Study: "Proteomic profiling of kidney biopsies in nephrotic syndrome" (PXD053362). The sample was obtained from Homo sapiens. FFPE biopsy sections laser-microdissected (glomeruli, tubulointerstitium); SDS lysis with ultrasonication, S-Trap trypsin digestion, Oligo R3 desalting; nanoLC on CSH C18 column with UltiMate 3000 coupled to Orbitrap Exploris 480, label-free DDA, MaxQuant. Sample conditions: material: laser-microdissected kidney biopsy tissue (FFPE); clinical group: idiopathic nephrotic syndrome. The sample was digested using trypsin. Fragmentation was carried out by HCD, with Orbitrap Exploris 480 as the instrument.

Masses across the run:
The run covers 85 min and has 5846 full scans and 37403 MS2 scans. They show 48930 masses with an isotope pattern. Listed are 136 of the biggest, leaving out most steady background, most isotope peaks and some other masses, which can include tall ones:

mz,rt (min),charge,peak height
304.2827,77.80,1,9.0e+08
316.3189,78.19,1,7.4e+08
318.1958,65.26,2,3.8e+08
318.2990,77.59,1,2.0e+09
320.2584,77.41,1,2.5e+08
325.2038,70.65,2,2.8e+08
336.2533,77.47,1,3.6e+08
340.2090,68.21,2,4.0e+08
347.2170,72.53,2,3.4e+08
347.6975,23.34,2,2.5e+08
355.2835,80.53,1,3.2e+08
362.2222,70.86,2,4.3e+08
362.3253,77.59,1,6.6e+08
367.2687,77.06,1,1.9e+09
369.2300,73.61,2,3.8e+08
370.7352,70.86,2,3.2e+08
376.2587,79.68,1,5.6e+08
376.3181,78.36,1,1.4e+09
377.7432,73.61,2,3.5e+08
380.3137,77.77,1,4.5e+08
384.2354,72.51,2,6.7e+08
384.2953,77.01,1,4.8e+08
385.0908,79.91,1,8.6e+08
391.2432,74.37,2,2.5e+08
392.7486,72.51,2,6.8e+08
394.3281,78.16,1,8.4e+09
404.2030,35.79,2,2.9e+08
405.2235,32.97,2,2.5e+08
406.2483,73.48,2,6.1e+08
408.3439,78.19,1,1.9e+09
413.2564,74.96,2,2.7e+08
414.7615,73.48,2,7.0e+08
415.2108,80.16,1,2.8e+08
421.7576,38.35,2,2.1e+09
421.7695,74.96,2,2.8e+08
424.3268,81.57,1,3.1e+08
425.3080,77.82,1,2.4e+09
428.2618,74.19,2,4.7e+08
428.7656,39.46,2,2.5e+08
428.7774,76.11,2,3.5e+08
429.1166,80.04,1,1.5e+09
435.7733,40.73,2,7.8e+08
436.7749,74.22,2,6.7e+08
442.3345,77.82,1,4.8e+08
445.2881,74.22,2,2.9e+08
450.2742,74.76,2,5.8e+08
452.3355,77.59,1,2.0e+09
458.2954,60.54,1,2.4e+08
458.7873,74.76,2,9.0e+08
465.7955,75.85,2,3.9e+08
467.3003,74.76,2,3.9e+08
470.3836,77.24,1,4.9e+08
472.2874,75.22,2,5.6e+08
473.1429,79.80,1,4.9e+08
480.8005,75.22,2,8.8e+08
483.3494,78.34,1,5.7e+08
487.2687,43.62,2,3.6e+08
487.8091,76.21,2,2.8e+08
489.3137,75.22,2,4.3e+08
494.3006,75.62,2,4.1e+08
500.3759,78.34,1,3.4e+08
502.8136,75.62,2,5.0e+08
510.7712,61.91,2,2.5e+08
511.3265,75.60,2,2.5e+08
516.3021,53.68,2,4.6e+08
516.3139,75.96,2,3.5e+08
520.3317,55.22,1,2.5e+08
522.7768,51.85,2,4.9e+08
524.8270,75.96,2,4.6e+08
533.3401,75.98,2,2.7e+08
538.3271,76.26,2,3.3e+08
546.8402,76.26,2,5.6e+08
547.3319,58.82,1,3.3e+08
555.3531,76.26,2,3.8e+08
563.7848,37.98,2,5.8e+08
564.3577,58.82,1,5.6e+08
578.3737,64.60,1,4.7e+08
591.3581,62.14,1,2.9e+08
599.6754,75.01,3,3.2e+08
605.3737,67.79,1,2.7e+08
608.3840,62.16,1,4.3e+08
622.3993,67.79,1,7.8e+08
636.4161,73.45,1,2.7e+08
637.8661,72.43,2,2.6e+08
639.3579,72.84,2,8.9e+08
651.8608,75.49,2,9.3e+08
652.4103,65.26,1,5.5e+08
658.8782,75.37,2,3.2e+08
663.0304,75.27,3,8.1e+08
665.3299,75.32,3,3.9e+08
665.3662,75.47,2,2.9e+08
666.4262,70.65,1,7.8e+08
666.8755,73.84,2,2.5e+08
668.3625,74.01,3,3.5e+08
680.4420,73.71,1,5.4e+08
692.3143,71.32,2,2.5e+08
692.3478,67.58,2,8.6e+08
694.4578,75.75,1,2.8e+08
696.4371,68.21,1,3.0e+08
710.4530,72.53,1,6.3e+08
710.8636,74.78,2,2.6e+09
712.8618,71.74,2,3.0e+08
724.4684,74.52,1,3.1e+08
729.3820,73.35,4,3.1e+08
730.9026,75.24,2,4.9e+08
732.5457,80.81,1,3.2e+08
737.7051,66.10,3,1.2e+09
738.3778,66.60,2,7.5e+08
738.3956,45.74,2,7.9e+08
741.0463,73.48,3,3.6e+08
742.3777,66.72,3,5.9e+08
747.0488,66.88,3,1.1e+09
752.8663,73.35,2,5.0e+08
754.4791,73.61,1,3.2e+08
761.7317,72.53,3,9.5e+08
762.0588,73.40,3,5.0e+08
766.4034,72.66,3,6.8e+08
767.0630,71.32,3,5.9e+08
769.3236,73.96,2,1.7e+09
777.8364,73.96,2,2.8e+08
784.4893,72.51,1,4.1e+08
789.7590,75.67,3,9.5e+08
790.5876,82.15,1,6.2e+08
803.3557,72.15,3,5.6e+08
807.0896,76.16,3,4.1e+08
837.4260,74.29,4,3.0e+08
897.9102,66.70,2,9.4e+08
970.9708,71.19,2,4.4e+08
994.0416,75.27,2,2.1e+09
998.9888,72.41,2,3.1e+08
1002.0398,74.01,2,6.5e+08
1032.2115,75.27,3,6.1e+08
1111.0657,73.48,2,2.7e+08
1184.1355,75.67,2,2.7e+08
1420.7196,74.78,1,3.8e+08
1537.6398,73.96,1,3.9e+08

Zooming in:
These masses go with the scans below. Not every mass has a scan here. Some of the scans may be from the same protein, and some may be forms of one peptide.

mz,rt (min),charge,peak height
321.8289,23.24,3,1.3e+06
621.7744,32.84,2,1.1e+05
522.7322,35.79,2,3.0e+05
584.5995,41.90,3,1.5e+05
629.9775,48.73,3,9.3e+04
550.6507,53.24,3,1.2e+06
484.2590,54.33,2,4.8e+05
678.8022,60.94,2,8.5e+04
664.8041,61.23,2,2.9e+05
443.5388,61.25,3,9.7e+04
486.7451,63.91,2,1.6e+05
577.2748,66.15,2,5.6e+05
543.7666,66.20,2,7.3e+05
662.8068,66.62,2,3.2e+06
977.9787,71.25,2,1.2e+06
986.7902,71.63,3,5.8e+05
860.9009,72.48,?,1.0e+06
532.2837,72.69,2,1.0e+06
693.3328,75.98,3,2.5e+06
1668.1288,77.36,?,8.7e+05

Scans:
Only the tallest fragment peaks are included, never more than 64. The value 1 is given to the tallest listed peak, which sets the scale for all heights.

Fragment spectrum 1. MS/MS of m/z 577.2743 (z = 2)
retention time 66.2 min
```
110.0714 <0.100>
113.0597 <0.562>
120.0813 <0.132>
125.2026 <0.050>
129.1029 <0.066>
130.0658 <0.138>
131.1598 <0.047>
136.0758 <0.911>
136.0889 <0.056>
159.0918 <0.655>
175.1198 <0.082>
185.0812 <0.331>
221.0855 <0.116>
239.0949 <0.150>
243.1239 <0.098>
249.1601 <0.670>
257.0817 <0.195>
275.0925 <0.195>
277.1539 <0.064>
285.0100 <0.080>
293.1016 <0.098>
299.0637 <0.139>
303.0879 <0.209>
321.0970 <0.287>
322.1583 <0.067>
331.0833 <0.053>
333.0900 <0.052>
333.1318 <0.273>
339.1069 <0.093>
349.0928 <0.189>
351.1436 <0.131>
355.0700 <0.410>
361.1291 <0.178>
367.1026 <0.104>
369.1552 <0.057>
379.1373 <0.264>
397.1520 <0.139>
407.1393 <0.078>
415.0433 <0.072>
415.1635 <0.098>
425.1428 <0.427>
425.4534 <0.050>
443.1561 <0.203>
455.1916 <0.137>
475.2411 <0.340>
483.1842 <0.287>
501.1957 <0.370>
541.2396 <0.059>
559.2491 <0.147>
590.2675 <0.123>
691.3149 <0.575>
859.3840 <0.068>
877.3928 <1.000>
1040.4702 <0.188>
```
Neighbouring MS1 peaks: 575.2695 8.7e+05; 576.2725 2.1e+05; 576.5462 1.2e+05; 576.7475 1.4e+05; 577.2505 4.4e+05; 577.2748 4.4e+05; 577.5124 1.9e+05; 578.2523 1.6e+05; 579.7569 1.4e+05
Putative peptide: LYWTDWNR
Estimated confidence: confident, 99%
From: Nidogen-1 (NID1, P14543) (or a close relative)
Peak annotations: 136.0758: immonium Y, 159.0918: immonium W, 175.1198: y1, 249.1601: a2, 277.1539: b2, 475.2411: y3, 590.2675: y4, 691.3149: y5, 859.3840: y6-H2O, 877.3928: y6

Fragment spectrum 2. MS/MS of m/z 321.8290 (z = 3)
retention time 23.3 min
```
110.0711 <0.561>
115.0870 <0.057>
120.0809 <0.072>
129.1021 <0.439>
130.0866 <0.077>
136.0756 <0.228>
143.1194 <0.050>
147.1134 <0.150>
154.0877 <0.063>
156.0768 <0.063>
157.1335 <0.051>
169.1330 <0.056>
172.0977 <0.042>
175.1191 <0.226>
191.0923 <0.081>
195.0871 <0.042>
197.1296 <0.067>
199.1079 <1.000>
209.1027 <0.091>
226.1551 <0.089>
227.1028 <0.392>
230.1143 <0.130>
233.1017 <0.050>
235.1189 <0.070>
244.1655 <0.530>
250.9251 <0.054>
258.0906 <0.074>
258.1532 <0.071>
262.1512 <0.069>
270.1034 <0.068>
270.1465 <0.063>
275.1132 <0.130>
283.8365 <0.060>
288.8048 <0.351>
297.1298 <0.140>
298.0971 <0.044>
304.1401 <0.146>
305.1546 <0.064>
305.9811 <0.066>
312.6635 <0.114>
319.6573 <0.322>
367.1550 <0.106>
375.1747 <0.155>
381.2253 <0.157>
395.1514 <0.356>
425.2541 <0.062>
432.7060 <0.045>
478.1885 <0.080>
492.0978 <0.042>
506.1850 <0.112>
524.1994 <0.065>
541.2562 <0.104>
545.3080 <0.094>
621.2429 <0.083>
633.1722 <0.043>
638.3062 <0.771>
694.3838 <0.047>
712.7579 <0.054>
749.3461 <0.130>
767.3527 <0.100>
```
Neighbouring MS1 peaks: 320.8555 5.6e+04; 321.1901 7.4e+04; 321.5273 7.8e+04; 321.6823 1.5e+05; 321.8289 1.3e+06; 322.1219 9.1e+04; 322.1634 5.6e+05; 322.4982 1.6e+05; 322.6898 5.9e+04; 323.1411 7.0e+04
Putative peptide: VPEPC[Carbamidomethyl]HPK
Estimated confidence: confident, 99%
From: Cornifin-B (SPRR1B, P22528) (or a close relative)
Peak annotations: 110.0711: immonium H, 129.1021: y1-H2O, 130.0866: y1-NH3, 147.1134: y1, 169.1330: a2, 197.1296: b2, 226.1551: y2-H2O, 244.1655: y2, 288.8048: y7+++, 319.6573: y5++, 375.1747: y6-H2O++, 381.2253: y3, 395.1514: int PC[Carbamidomethyl]H, 432.7060: y7++, 541.2562: y4, 621.2429: int PEPC[Carbamidomethyl]H, 638.3062: y5, 749.3461: y6-H2O, 767.3527: y6

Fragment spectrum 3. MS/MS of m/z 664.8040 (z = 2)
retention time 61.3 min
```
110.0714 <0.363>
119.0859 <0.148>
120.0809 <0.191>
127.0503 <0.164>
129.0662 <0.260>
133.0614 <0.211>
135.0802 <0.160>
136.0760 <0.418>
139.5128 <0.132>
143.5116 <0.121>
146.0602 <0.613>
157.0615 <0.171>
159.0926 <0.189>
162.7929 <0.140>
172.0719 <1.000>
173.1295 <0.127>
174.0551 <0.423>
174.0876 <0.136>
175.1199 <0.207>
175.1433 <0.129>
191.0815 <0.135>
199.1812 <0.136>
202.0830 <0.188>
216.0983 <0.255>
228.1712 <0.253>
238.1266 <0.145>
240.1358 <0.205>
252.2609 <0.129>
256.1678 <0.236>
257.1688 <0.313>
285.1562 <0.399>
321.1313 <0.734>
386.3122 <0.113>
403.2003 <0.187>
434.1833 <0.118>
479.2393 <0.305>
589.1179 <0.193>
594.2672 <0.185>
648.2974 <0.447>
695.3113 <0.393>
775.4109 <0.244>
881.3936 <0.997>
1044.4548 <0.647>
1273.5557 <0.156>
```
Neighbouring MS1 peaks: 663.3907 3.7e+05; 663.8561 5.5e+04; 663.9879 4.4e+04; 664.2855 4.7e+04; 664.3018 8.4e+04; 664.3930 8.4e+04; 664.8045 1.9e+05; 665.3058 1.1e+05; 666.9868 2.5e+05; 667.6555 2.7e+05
Putative peptide: GNLYWTDW[Trp->Kynurenin]NR
Estimated confidence: fairly confident, 90%
From: Nidogen-1 (NID1, P14543) (or a close relative)
Peak annotations: 136.0760: immonium Y, 159.0926: immonium W, 172.0719: b2, 175.1199: y1, 285.1562: b3, 479.2393: y3, 594.2672: y4, 695.3113: y5, 881.3936: y6, 1044.4548: y7

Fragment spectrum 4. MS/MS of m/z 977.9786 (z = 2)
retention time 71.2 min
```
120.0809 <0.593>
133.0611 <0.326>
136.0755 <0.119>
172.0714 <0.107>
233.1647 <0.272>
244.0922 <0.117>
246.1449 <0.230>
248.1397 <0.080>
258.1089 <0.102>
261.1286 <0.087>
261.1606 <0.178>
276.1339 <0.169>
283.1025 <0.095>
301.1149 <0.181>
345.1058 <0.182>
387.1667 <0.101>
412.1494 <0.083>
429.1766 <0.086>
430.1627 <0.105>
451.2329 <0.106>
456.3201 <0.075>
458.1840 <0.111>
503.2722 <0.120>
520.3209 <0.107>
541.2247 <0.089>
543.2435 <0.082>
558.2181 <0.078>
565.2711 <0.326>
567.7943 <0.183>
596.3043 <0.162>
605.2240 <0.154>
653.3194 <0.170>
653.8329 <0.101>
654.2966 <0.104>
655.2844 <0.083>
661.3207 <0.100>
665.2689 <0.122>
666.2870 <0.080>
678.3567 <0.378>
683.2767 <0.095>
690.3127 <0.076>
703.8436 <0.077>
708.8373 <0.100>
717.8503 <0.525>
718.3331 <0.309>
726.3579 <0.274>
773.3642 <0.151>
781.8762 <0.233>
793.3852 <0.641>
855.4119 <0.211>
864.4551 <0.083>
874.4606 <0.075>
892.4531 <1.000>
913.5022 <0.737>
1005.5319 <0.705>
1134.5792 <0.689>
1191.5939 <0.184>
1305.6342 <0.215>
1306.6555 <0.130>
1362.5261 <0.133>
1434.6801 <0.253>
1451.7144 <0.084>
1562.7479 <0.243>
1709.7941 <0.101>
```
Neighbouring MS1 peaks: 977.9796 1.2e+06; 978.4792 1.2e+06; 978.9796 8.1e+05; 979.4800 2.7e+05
Putative peptide: LGEHNIEVLEGNEQFIN
Estimated confidence: confident, 99%
From: Serine protease 1 (PRSS1, P07477) (or a close relative)
Peak annotations: 120.0809: immonium F, 133.0611: y1, 172.0714: int GN, 233.1647: int FI-CO, 244.0922: int NE, 246.1449: y2, 248.1397: int QF-CO, 258.1089: int EQ, 261.1606: int FI, 276.1339: int QF, 283.1025: int EGN-H2O, 301.1149: int EGN, 429.1766: int GNEQ, 503.2722: b9++, 567.7943: b10++, 596.3043: b11++, 653.3194: b12++, 708.8373: b13-H2O++, 717.8503: b13++, 773.3642: b14-NH3++, 781.8762: b14++, 793.3852: b7, 855.4119: b15++, 864.4551: a8, 892.4531: b8, 1005.5319: b9, 1134.5792: b10, 1191.5939: b11, 1305.6342: b12, 1434.6801: b13, 1562.7479: b14

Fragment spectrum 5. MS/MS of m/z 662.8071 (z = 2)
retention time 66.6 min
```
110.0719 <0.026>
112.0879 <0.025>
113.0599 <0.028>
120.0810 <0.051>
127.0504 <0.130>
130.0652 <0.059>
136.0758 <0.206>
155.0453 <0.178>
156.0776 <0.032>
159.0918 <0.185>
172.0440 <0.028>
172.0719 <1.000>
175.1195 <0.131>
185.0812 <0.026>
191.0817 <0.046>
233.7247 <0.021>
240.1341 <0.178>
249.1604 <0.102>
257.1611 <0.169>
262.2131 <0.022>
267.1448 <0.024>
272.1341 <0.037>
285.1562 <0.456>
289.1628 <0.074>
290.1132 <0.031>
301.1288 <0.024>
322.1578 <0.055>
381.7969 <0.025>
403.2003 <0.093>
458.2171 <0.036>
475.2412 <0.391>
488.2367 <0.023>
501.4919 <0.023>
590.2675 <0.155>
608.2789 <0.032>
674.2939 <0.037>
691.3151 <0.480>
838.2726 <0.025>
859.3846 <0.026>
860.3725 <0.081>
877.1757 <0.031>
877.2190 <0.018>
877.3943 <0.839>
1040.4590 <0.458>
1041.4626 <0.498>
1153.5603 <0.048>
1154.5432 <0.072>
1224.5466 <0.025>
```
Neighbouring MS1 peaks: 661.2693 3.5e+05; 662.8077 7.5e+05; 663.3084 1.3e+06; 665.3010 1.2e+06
Compared with scan 3, the neutral mass is about 3.99 Da lighter. The peaks in common include that scan's b2, b3 and y1. Moved by the same mass: scan 3's y3 to 475.2412, y4 to 590.2675, y5 to 691.3151, y6 to 877.3943, y7 to 1040.4590.
Putative peptide: GNLYWTDWNR
Estimated confidence: confident, 99%
From: Nidogen-1 (NID1, P14543) (or a close relative)
Peak annotations: 112.0879: immonium R-NH3, 136.0758: immonium Y, 155.0453: b2-NH3, 159.0918: immonium W, 172.0719: b2, 175.1195: y1, 257.1611: a3, 267.1448: b3-H2O, 272.1341: y2-NH3, 285.1562: b3, 289.1628: y2, 301.1288: int WN, 458.2171: y3-NH3, 475.2412: y3, 590.2675: y4, 674.2939: y5-NH3, 691.3151: y5, 859.3846: y6-H2O, 860.3725: y6-NH3, 877.3943: y6, 1040.4590: y7, 1041.4626: y7 isotope

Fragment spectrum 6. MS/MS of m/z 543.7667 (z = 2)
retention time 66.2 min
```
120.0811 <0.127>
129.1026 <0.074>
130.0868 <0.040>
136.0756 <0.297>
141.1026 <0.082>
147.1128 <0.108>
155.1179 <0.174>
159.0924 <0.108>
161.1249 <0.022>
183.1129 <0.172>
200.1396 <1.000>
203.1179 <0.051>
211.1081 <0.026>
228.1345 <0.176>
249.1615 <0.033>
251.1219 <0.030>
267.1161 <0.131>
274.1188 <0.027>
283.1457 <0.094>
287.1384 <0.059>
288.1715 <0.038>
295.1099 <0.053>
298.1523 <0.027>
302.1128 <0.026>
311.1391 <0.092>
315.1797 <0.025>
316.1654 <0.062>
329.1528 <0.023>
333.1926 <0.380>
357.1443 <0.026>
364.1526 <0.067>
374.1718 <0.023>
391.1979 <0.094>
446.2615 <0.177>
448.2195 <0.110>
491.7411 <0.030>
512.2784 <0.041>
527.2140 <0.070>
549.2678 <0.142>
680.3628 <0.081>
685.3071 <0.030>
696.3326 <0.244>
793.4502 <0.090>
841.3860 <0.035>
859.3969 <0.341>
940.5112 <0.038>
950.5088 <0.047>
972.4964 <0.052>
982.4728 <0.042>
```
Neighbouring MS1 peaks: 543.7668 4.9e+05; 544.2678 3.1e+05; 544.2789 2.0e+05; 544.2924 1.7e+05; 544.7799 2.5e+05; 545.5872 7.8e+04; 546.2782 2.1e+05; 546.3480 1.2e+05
Putative peptide: NLYFTDWK
Estimated confidence: confident, 99%
From: Nidogen-1 (NID1, P14543)
Peak annotations: 120.0811: immonium F, 129.1026: y1-H2O, 130.0868: y1-NH3, 136.0756: immonium Y, 147.1128: y1, 159.0924: immonium W, 200.1396: a2, 211.1081: b2-NH3, 228.1345: b2, 274.1188: int DW-CO, 283.1457: int YF-CO, 302.1128: int DW, 311.1391: int YF, 315.1797: y2-H2O, 316.1654: y2-NH3, 333.1926: y2, 364.1526: int FTD, 374.1718: b3-NH3, 391.1979: b3, 448.2195: y3, 527.2140: int YFTD, 549.2678: y4, 696.3326: y5, 841.3860: y6-H2O, 859.3969: y6
Probable second peptide in the scan: M[Oxidation]FLSFPTTK [z=2] - 295.1099: b2, 446.2615: y4, 680.3628: y6, 793.4502: y7, 940.5112: y8

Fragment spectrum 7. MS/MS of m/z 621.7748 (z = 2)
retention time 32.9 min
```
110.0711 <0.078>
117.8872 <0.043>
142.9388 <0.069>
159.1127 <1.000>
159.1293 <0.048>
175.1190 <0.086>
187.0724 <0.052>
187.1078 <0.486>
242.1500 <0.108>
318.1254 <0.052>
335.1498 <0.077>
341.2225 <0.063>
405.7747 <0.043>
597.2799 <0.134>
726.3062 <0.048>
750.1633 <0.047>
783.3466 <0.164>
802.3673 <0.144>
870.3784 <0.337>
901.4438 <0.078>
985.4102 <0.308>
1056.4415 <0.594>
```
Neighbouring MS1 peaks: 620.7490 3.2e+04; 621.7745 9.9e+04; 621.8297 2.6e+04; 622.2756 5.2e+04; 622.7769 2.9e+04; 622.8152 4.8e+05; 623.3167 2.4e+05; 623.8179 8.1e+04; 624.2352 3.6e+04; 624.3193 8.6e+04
Putative peptide: SVADSGEYVC[Carbamidomethyl]R
Estimated confidence: confident, 99%
From: Basement membrane-specific heparan sulfate proteoglycan core protein (HSPG2, P98160)
Peak annotations: 159.1127: a2, 175.1190: y1, 187.0724: int AD, 187.1078: b2, 318.1254: y2-NH3, 335.1498: y2, 597.2799: y4, 783.3466: y6, 870.3784: y7, 985.4102: y8, 1056.4415: y9

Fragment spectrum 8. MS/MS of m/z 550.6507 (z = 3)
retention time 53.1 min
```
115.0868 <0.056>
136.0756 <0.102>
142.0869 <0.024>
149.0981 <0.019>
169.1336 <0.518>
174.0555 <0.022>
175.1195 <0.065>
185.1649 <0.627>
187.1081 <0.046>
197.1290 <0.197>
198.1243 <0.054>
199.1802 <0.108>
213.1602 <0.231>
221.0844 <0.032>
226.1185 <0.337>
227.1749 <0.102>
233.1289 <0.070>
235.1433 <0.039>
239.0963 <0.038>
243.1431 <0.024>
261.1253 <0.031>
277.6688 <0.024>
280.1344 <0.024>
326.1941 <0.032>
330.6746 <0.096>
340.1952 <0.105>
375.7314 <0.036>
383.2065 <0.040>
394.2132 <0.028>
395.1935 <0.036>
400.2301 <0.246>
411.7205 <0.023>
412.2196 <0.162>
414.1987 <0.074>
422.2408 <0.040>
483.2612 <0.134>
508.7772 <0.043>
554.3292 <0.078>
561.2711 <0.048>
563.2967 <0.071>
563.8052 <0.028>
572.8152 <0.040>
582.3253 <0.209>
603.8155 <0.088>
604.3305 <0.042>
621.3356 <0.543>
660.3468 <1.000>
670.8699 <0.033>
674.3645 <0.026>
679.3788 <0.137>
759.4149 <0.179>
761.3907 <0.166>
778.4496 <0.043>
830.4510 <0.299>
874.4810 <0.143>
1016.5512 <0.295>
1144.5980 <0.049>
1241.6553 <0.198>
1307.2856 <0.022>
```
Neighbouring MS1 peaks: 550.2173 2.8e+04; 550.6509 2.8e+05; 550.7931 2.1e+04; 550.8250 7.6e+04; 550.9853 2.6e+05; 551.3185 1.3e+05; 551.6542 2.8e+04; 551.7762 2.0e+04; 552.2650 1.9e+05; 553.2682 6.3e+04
Putative peptide: VLPVPQK[Carboxymethyl]AVPYPQR
Estimated confidence: leaning, 75%
From: Beta-casein (CSN2, P02666, Bos taurus), a common contaminant, if the peptide is right
Peak annotations: 136.0756: immonium Y, 169.1336: int PV-CO, 175.1195: y1, 185.1649: a2, 197.1290: int PV, 198.1243: int PQ-CO, 213.1602: b2, 226.1185: int PQ, 233.1289: int PY-CO, 261.1253: int PY, 330.6746: y5++, 383.2065: y3-NH3, 400.2301: y3, 412.2196: int PQK[Carboxymethyl], 422.2408: int PVPQ, 508.7772: y8++, 563.2967: y4, 572.8152: y9++, 582.3253: int PQK[Carboxymethyl]AV, 621.3356: y10++, 660.3468: y5, 670.8699: y11++, 679.3788: int PVPQK[Carboxymethyl]A, 759.4149: y6, 830.4510: y7, 1016.5512: y8, 1144.5980: y9, 1241.6553: y10

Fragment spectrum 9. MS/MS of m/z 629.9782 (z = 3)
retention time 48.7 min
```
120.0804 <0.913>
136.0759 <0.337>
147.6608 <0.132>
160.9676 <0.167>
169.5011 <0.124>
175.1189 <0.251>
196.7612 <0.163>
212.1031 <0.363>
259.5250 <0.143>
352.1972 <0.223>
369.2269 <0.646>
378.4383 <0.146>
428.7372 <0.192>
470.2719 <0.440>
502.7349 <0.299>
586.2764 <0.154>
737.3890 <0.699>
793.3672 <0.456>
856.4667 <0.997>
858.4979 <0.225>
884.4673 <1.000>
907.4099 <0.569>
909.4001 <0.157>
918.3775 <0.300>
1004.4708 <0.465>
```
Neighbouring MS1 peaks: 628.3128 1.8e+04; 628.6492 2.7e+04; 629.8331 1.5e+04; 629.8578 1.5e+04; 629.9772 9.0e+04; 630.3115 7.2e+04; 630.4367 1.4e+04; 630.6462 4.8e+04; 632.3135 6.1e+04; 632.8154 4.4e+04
Putative peptide: PLRPSEGFPNYC[Carbamidomethyl]TPPR
Estimated confidence: fairly confident, 90%
From: Keratinocyte proline-rich protein (KPRP, Q5T749) (or a close relative), a common contaminant
Peak annotations: 120.0804: immonium F, 136.0759: immonium Y, 175.1189: y1, 212.1031: int PN, 352.1972: y3-NH3, 369.2269: y3, 470.2719: y4, 502.7349: y8++, 737.3890: b7, 793.3672: y6, 856.4667: a8, 884.4673: b8, 907.4099: y7, 1004.4708: y8

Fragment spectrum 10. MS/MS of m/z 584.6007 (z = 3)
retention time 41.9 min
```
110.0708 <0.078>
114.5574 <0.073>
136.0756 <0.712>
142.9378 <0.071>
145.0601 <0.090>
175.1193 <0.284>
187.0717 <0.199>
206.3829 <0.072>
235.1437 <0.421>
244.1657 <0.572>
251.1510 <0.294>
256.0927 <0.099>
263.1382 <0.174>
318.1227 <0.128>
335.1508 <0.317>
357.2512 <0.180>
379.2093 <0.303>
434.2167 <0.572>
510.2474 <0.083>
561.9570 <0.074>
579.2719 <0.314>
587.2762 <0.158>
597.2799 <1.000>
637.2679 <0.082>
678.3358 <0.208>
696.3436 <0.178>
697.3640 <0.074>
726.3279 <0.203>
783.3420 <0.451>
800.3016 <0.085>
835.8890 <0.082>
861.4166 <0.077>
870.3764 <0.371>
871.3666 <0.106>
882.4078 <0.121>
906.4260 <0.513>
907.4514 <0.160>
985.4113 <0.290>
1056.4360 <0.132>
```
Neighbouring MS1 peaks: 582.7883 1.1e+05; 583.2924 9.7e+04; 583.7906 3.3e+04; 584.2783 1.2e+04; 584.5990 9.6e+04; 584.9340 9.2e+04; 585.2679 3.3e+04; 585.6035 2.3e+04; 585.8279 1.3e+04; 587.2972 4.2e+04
Relative to scan 7, the neutral mass is about 509.25 Da heavier. The peaks in common include scan 7's y1, y2, y6, y7, y8 and y9. Moved by the same mass: that scan's b2 to 696.3436 (b6 here).
Putative peptide: LHQMSVADSGEYVC[Carbamidomethyl]R
Estimated confidence: confident, 99%
From: Basement membrane-specific heparan sulfate proteoglycan core protein (HSPG2, P98160)
Peak annotations: 110.0708: immonium H, 136.0756: immonium Y, 145.0601: int SG, 175.1193: y1, 187.0717: int AD, 235.1437: int YV-CO, 251.1510: b2, 263.1382: int YV, 318.1227: y2-NH3, 335.1508: y2, 379.2093: b3, 434.2167: y3, 510.2474: b4, 579.2719: b5-H2O, 597.2799: b5, 678.3358: b6-H2O, 696.3436: b6, 726.3279: y5, 783.3420: y6, 870.3764: y7, 882.4078: b8, 985.4113: y8, 1056.4360: y9

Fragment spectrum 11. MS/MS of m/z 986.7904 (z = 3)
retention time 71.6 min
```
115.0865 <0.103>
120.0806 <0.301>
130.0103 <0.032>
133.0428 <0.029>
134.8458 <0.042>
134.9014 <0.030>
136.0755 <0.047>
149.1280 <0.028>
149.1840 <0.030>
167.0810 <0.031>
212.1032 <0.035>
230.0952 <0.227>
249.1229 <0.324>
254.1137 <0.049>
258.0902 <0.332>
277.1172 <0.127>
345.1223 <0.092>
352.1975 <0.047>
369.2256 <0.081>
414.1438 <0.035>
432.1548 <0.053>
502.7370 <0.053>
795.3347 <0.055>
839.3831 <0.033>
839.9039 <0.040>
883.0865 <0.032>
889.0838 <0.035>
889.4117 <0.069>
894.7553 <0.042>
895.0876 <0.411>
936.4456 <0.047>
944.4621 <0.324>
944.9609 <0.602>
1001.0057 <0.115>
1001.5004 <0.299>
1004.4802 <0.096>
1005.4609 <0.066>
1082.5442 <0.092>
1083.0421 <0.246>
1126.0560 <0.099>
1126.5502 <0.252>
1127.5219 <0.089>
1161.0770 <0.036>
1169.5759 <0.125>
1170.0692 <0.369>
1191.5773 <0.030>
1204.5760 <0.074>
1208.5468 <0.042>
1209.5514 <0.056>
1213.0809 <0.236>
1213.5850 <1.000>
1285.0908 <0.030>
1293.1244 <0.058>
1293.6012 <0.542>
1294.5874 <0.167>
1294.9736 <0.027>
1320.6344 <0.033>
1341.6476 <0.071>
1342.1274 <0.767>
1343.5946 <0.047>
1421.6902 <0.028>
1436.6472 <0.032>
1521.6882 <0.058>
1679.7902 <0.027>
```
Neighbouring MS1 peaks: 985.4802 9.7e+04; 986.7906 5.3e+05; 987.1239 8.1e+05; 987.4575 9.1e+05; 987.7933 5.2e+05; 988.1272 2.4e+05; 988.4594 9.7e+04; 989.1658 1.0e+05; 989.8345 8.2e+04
Relative to scan 9, this peptide measures about 1070.44 Da heavier. Recurring here: scan 9's y3, y8 and y8++.
Putative peptide: FEPC[Carbamidomethyl]SSSYLPLRPSEGFPNYC[Carbamidomethyl]TPPR
Estimated confidence: confident, 99%
From: Keratinocyte proline-rich protein (KPRP, Q5T749) (or a close relative), a common contaminant
Peak annotations: 120.0806: immonium F, 133.0428: immonium C(cam), 136.0755: immonium Y, 249.1229: a2, 277.1172: b2, 345.1223: int PC[Carbamidomethyl]S, 352.1975: y3-NH3, 369.2256: y3, 432.1548: int PC[Carbamidomethyl]SS, 502.7370: y8++, 839.3831: y14++, 889.4117: y7-H2O, 894.7553: y23+++, 944.4621: y16++, 944.9609: y16++ isotope, 1001.0057: y17++, 1004.4802: y8, 1082.5442: y18++, 1126.0560: y19++, 1126.5502: y19++ isotope, 1161.0770: y20-NH3++, 1169.5759: y20++, 1204.5760: y21-NH3++, 1208.5468: y10, 1209.5514: y10 isotope, 1213.0809: y21++, 1293.1244: y22++, 1341.6476: y23++, 1521.6882: y13

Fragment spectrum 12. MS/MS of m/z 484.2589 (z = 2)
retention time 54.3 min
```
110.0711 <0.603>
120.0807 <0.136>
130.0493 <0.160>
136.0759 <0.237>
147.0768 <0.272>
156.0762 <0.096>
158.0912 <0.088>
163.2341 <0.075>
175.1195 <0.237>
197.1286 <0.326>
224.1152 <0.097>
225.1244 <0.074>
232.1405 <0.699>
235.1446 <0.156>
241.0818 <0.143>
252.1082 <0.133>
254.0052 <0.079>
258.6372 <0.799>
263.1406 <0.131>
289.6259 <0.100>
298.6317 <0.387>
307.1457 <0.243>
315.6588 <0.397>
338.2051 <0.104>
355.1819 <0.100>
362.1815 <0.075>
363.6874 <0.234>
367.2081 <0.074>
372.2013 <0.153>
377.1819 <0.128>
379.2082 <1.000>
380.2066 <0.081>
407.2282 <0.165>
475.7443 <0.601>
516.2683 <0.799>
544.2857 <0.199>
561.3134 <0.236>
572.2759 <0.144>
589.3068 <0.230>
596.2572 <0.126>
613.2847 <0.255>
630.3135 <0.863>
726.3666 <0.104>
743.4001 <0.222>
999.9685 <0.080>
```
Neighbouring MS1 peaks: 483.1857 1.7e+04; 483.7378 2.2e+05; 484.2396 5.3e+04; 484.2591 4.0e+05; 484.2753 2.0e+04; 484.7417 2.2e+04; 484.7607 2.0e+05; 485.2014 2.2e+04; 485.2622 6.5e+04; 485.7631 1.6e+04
Putative peptide: [Gln->pyro-Glu]-QLLNHFGR
Estimated confidence: confident, 99%
From: Arachidonate 12-lipoxygenase, 12R-type (ALOX12B, O75342)
Peak annotations: 110.0711: immonium H, 120.0807: immonium F, 158.0912: y1-NH3, 175.1195: y1, 197.1286: a2, 224.1152: int NH-CO, 225.1244: b2, 232.1405: y2, 252.1082: int NH, 258.6372: y4++, 307.1457: y5-NH3++, 315.6588: y5++, 338.2051: b3, 362.1815: y3-NH3, 363.6874: y6-NH3++, 372.2013: y6++, 379.2082: y3, 475.7443: precursor-NH3++, 516.2683: y4, 561.3134: a5, 572.2759: b5-NH3, 589.3068: b5, 613.2847: y5-NH3, 630.3135: y5, 726.3666: y6-NH3, 743.4001: y6

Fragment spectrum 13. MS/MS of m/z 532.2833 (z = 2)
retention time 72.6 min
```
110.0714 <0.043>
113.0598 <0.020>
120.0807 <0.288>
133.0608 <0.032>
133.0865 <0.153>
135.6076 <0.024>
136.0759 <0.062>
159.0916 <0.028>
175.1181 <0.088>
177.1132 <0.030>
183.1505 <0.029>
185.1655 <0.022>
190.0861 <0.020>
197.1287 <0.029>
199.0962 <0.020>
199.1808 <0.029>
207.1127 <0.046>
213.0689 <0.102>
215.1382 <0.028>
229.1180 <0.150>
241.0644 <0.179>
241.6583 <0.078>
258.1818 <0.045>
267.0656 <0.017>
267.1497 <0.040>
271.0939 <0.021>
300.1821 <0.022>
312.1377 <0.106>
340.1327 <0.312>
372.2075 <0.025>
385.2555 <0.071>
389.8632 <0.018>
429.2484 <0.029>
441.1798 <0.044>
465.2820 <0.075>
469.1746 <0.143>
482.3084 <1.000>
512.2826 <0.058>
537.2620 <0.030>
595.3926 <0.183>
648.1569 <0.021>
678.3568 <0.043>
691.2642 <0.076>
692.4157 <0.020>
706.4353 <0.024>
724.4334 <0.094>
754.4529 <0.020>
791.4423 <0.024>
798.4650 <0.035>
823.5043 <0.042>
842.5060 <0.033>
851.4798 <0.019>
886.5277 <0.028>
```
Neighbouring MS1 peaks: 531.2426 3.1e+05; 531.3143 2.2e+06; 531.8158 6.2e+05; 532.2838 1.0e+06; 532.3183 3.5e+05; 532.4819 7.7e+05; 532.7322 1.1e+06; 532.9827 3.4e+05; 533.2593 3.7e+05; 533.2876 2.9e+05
Putative peptide: C[Pyro-carbamidomethyl]PVEIPPIR
Estimated confidence: leaning, 75%
From: Keratinocyte proline-rich protein (KPRP, Q5T749) (or a close relative), a common contaminant, if the peptide is right
Peak annotations: 175.1181: y1, 197.1287: int PV, 213.0689: a2, 229.1180: int VE, 241.0644: b2, 241.6583: y4++, 312.1377: a3, 340.1327: b3, 385.2555: y3, 441.1798: a4, 465.2820: y4-NH3, 469.1746: b4, 482.3084: y4, 595.3926: y5, 724.4334: y6, 823.5043: y7

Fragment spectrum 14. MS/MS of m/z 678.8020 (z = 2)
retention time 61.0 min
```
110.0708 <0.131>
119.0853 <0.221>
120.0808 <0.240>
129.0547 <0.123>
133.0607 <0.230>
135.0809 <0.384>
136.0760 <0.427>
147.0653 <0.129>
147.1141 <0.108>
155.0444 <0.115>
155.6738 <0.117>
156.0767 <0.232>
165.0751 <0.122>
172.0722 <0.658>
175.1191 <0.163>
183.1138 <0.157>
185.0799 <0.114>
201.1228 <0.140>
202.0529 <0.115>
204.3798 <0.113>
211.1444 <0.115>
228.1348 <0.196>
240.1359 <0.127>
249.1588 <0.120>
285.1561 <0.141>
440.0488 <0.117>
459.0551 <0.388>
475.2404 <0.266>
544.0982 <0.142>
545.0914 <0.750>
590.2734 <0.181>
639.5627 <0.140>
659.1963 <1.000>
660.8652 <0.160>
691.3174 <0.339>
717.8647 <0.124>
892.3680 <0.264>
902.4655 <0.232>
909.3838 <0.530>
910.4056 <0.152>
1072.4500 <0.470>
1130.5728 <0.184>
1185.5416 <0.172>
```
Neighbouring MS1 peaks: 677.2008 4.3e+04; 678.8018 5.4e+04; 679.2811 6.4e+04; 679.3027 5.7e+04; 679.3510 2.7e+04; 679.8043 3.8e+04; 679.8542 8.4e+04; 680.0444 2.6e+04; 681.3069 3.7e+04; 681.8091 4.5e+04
Compared with scan 5, the neutral mass is about 31.99 Da heavier. The peaks in common include scan 5's b2, b3, y1, y3, y4 and y5. Moved by the same mass: that scan's y6 to 909.3838, y7 to 1072.4500.
Putative peptide: GNLYW[Dioxidation]TDWNR
Estimated confidence: fairly confident, 90%
From: Nidogen-1 (NID1, P14543) (or a close relative)
Peak annotations: 136.0760: immonium Y, 155.0444: b2-NH3, 172.0722: b2, 175.1191: y1, 285.1561: b3, 475.2404: y3, 590.2734: y4, 691.3174: y5, 892.3680: y6-NH3, 909.3838: y6, 1072.4500: y7, 1185.5416: y8

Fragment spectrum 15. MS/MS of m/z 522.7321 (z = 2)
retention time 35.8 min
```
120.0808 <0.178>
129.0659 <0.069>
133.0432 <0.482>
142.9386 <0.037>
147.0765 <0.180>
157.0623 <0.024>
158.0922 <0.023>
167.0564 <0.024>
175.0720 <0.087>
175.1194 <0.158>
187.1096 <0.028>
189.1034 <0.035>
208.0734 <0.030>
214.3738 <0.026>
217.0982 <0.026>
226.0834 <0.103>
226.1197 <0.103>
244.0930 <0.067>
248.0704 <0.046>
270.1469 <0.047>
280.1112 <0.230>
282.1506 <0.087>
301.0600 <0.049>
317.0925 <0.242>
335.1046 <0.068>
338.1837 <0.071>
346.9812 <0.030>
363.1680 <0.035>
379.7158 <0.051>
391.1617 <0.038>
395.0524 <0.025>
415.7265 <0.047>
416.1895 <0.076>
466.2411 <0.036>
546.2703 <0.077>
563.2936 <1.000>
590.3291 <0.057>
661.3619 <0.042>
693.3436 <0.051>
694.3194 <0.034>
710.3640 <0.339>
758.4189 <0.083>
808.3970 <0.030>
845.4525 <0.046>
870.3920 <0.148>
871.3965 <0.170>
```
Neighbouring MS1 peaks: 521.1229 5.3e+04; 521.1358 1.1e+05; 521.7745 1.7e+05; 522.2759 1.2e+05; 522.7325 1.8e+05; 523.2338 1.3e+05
Putative peptide: SSC[Carbamidomethyl]FPQYR
Estimated confidence: confident, 99%
From: Keratinocyte proline-rich protein (KPRP, Q5T749) (or a close relative), a common contaminant
Peak annotations: 120.0808: immonium F, 133.0432: immonium C(cam), 147.0765: a2, 157.0623: b2-H2O, 158.0922: y1-NH3, 175.0720: b2, 175.1194: y1, 226.1197: int PQ, 248.0704: int SC[Carbamidomethyl], 282.1506: y4++, 317.0925: b3-H2O, 335.1046: b3, 338.1837: y2, 466.2411: y3, 546.2703: y4-NH3, 563.2936: y4, 693.3436: y5-NH3, 710.3640: y5, 870.3920: y6

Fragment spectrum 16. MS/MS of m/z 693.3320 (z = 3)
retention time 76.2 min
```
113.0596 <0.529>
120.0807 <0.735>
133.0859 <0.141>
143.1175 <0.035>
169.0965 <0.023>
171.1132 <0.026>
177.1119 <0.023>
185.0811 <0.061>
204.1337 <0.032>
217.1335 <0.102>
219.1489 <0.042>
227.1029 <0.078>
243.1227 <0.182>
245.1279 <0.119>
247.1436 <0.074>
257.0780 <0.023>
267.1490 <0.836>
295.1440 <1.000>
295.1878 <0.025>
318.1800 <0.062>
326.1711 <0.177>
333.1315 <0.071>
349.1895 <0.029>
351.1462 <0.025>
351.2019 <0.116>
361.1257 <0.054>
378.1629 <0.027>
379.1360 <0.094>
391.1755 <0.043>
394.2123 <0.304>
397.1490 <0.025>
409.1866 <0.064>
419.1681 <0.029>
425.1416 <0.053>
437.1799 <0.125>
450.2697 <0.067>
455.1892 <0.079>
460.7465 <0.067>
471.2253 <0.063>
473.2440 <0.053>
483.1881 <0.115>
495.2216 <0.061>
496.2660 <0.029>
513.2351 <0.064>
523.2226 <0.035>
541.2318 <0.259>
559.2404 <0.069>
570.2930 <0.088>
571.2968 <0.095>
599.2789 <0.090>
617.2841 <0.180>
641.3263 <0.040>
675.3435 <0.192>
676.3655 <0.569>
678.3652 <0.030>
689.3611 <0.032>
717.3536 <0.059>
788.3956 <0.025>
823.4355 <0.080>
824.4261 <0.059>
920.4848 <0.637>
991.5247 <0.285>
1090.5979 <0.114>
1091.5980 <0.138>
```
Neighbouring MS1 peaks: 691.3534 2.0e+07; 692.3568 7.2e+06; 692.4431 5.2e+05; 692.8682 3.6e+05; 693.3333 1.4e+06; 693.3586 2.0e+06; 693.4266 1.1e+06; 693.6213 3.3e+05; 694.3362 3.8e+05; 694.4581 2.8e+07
Putative peptide: no reliable match

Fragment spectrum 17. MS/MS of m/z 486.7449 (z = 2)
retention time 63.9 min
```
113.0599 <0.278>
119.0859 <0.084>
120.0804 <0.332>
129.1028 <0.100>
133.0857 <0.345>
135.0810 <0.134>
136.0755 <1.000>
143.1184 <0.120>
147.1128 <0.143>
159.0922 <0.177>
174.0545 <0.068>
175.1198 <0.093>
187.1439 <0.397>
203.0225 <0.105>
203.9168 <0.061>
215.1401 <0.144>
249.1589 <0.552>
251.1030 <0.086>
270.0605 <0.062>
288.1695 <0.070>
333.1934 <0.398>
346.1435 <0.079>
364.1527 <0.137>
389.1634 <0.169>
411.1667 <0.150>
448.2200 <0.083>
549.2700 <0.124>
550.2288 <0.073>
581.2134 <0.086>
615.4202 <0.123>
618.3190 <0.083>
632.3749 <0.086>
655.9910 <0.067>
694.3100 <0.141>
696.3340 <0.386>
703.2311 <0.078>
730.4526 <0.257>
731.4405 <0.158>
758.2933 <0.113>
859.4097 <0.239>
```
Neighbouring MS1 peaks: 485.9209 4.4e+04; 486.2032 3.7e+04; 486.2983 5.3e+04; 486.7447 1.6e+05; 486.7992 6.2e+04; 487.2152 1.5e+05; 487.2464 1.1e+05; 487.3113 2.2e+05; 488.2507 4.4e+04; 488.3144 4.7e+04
Against scan 6, this peptide measures about 114.04 Da lighter. Shared peaks include scan 6's y1, y2, y3, y4, y5 and y6.
Putative peptide: LYFTDWK
Estimated confidence: confident, 99%
From: Nidogen-1 (NID1, P14543)
Peak annotations: 120.0804: immonium F, 129.1028: y1-H2O, 136.0755: immonium Y, 147.1128: y1, 159.0922: immonium W, 249.1589: a2, 333.1934: y2, 346.1435: int FTD-H2O, 364.1527: int FTD, 448.2200: y3, 549.2700: y4, 550.2288: int FTDW, 696.3340: y5, 859.4097: y6

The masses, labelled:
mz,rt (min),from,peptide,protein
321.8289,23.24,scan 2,VPEPC[Carbamidomethyl]HPK,SPRR1B (or a close relative)
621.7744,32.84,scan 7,SVADSGEYVC[Carbamidomethyl]R,HSPG2
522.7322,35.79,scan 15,SSC[Carbamidomethyl]FPQYR,"KPRP (or a close relative), a contaminant"
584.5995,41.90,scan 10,LHQMSVADSGEYVC[Carbamidomethyl]R,HSPG2
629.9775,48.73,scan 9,PLRPSEGFPNYC[Carbamidomethyl]TPPR,"KPRP (or a close relative), a contaminant"
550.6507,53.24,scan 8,VLPVPQK[Carboxymethyl]AVPYPQR (uncertain),"CSN2 of Bos taurus, a contaminant, if the peptide is right"
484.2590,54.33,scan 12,[Gln->pyro-Glu]-QLLNHFGR,ALOX12B
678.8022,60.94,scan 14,GNLYW[Dioxidation]TDWNR,NID1 (or a close relative)
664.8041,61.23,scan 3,GNLYWTDW[Trp->Kynurenin]NR,NID1 (or a close relative)
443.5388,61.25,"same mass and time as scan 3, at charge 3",GNLYWTDW[Trp->Kynurenin]NR,NID1 (or a close relative)
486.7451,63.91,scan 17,LYFTDWK,NID1
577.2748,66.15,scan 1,LYWTDWNR,NID1 (or a close relative)
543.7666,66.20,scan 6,NLYFTDWK,NID1
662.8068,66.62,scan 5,GNLYWTDWNR,NID1 (or a close relative)
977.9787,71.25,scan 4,LGEHNIEVLEGNEQFIN,PRSS1 (or a close relative)
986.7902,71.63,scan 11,FEPC[Carbamidomethyl]SSSYLPLRPSEGFPNYC[Carbamidomethyl]TPPR,"KPRP (or a close relative), a contaminant"
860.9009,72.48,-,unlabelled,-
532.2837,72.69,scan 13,C[Pyro-carbamidomethyl]PVEIPPIR (uncertain),"KPRP (or a close relative), a contaminant, if the peptide is right"
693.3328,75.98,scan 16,unlabelled,-
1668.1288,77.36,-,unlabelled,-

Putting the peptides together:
- Scans 1, 3, 5, 6, 14 and 17: 4 peptides of Nidogen-1 (NID1, P14543). These scans cover residues 1076-1085 and 1162-1169 of its 1247 residues. 2 of the peptides could also come from a close relative.
- Scans 7 and 10: 2 peptides of Basement membrane-specific heparan sulfate proteoglycan core protein (HSPG2, P98160). These scans cover residues 2683-2697 of its 4391 residues.
- Scans 9, 11 and 15: 3 peptides of Keratinocyte proline-rich protein (KPRP, Q5T749), a common contaminant. These scans cover residues 215-222 and 275-299 of its 579 residues. Scan 13 may belong here too.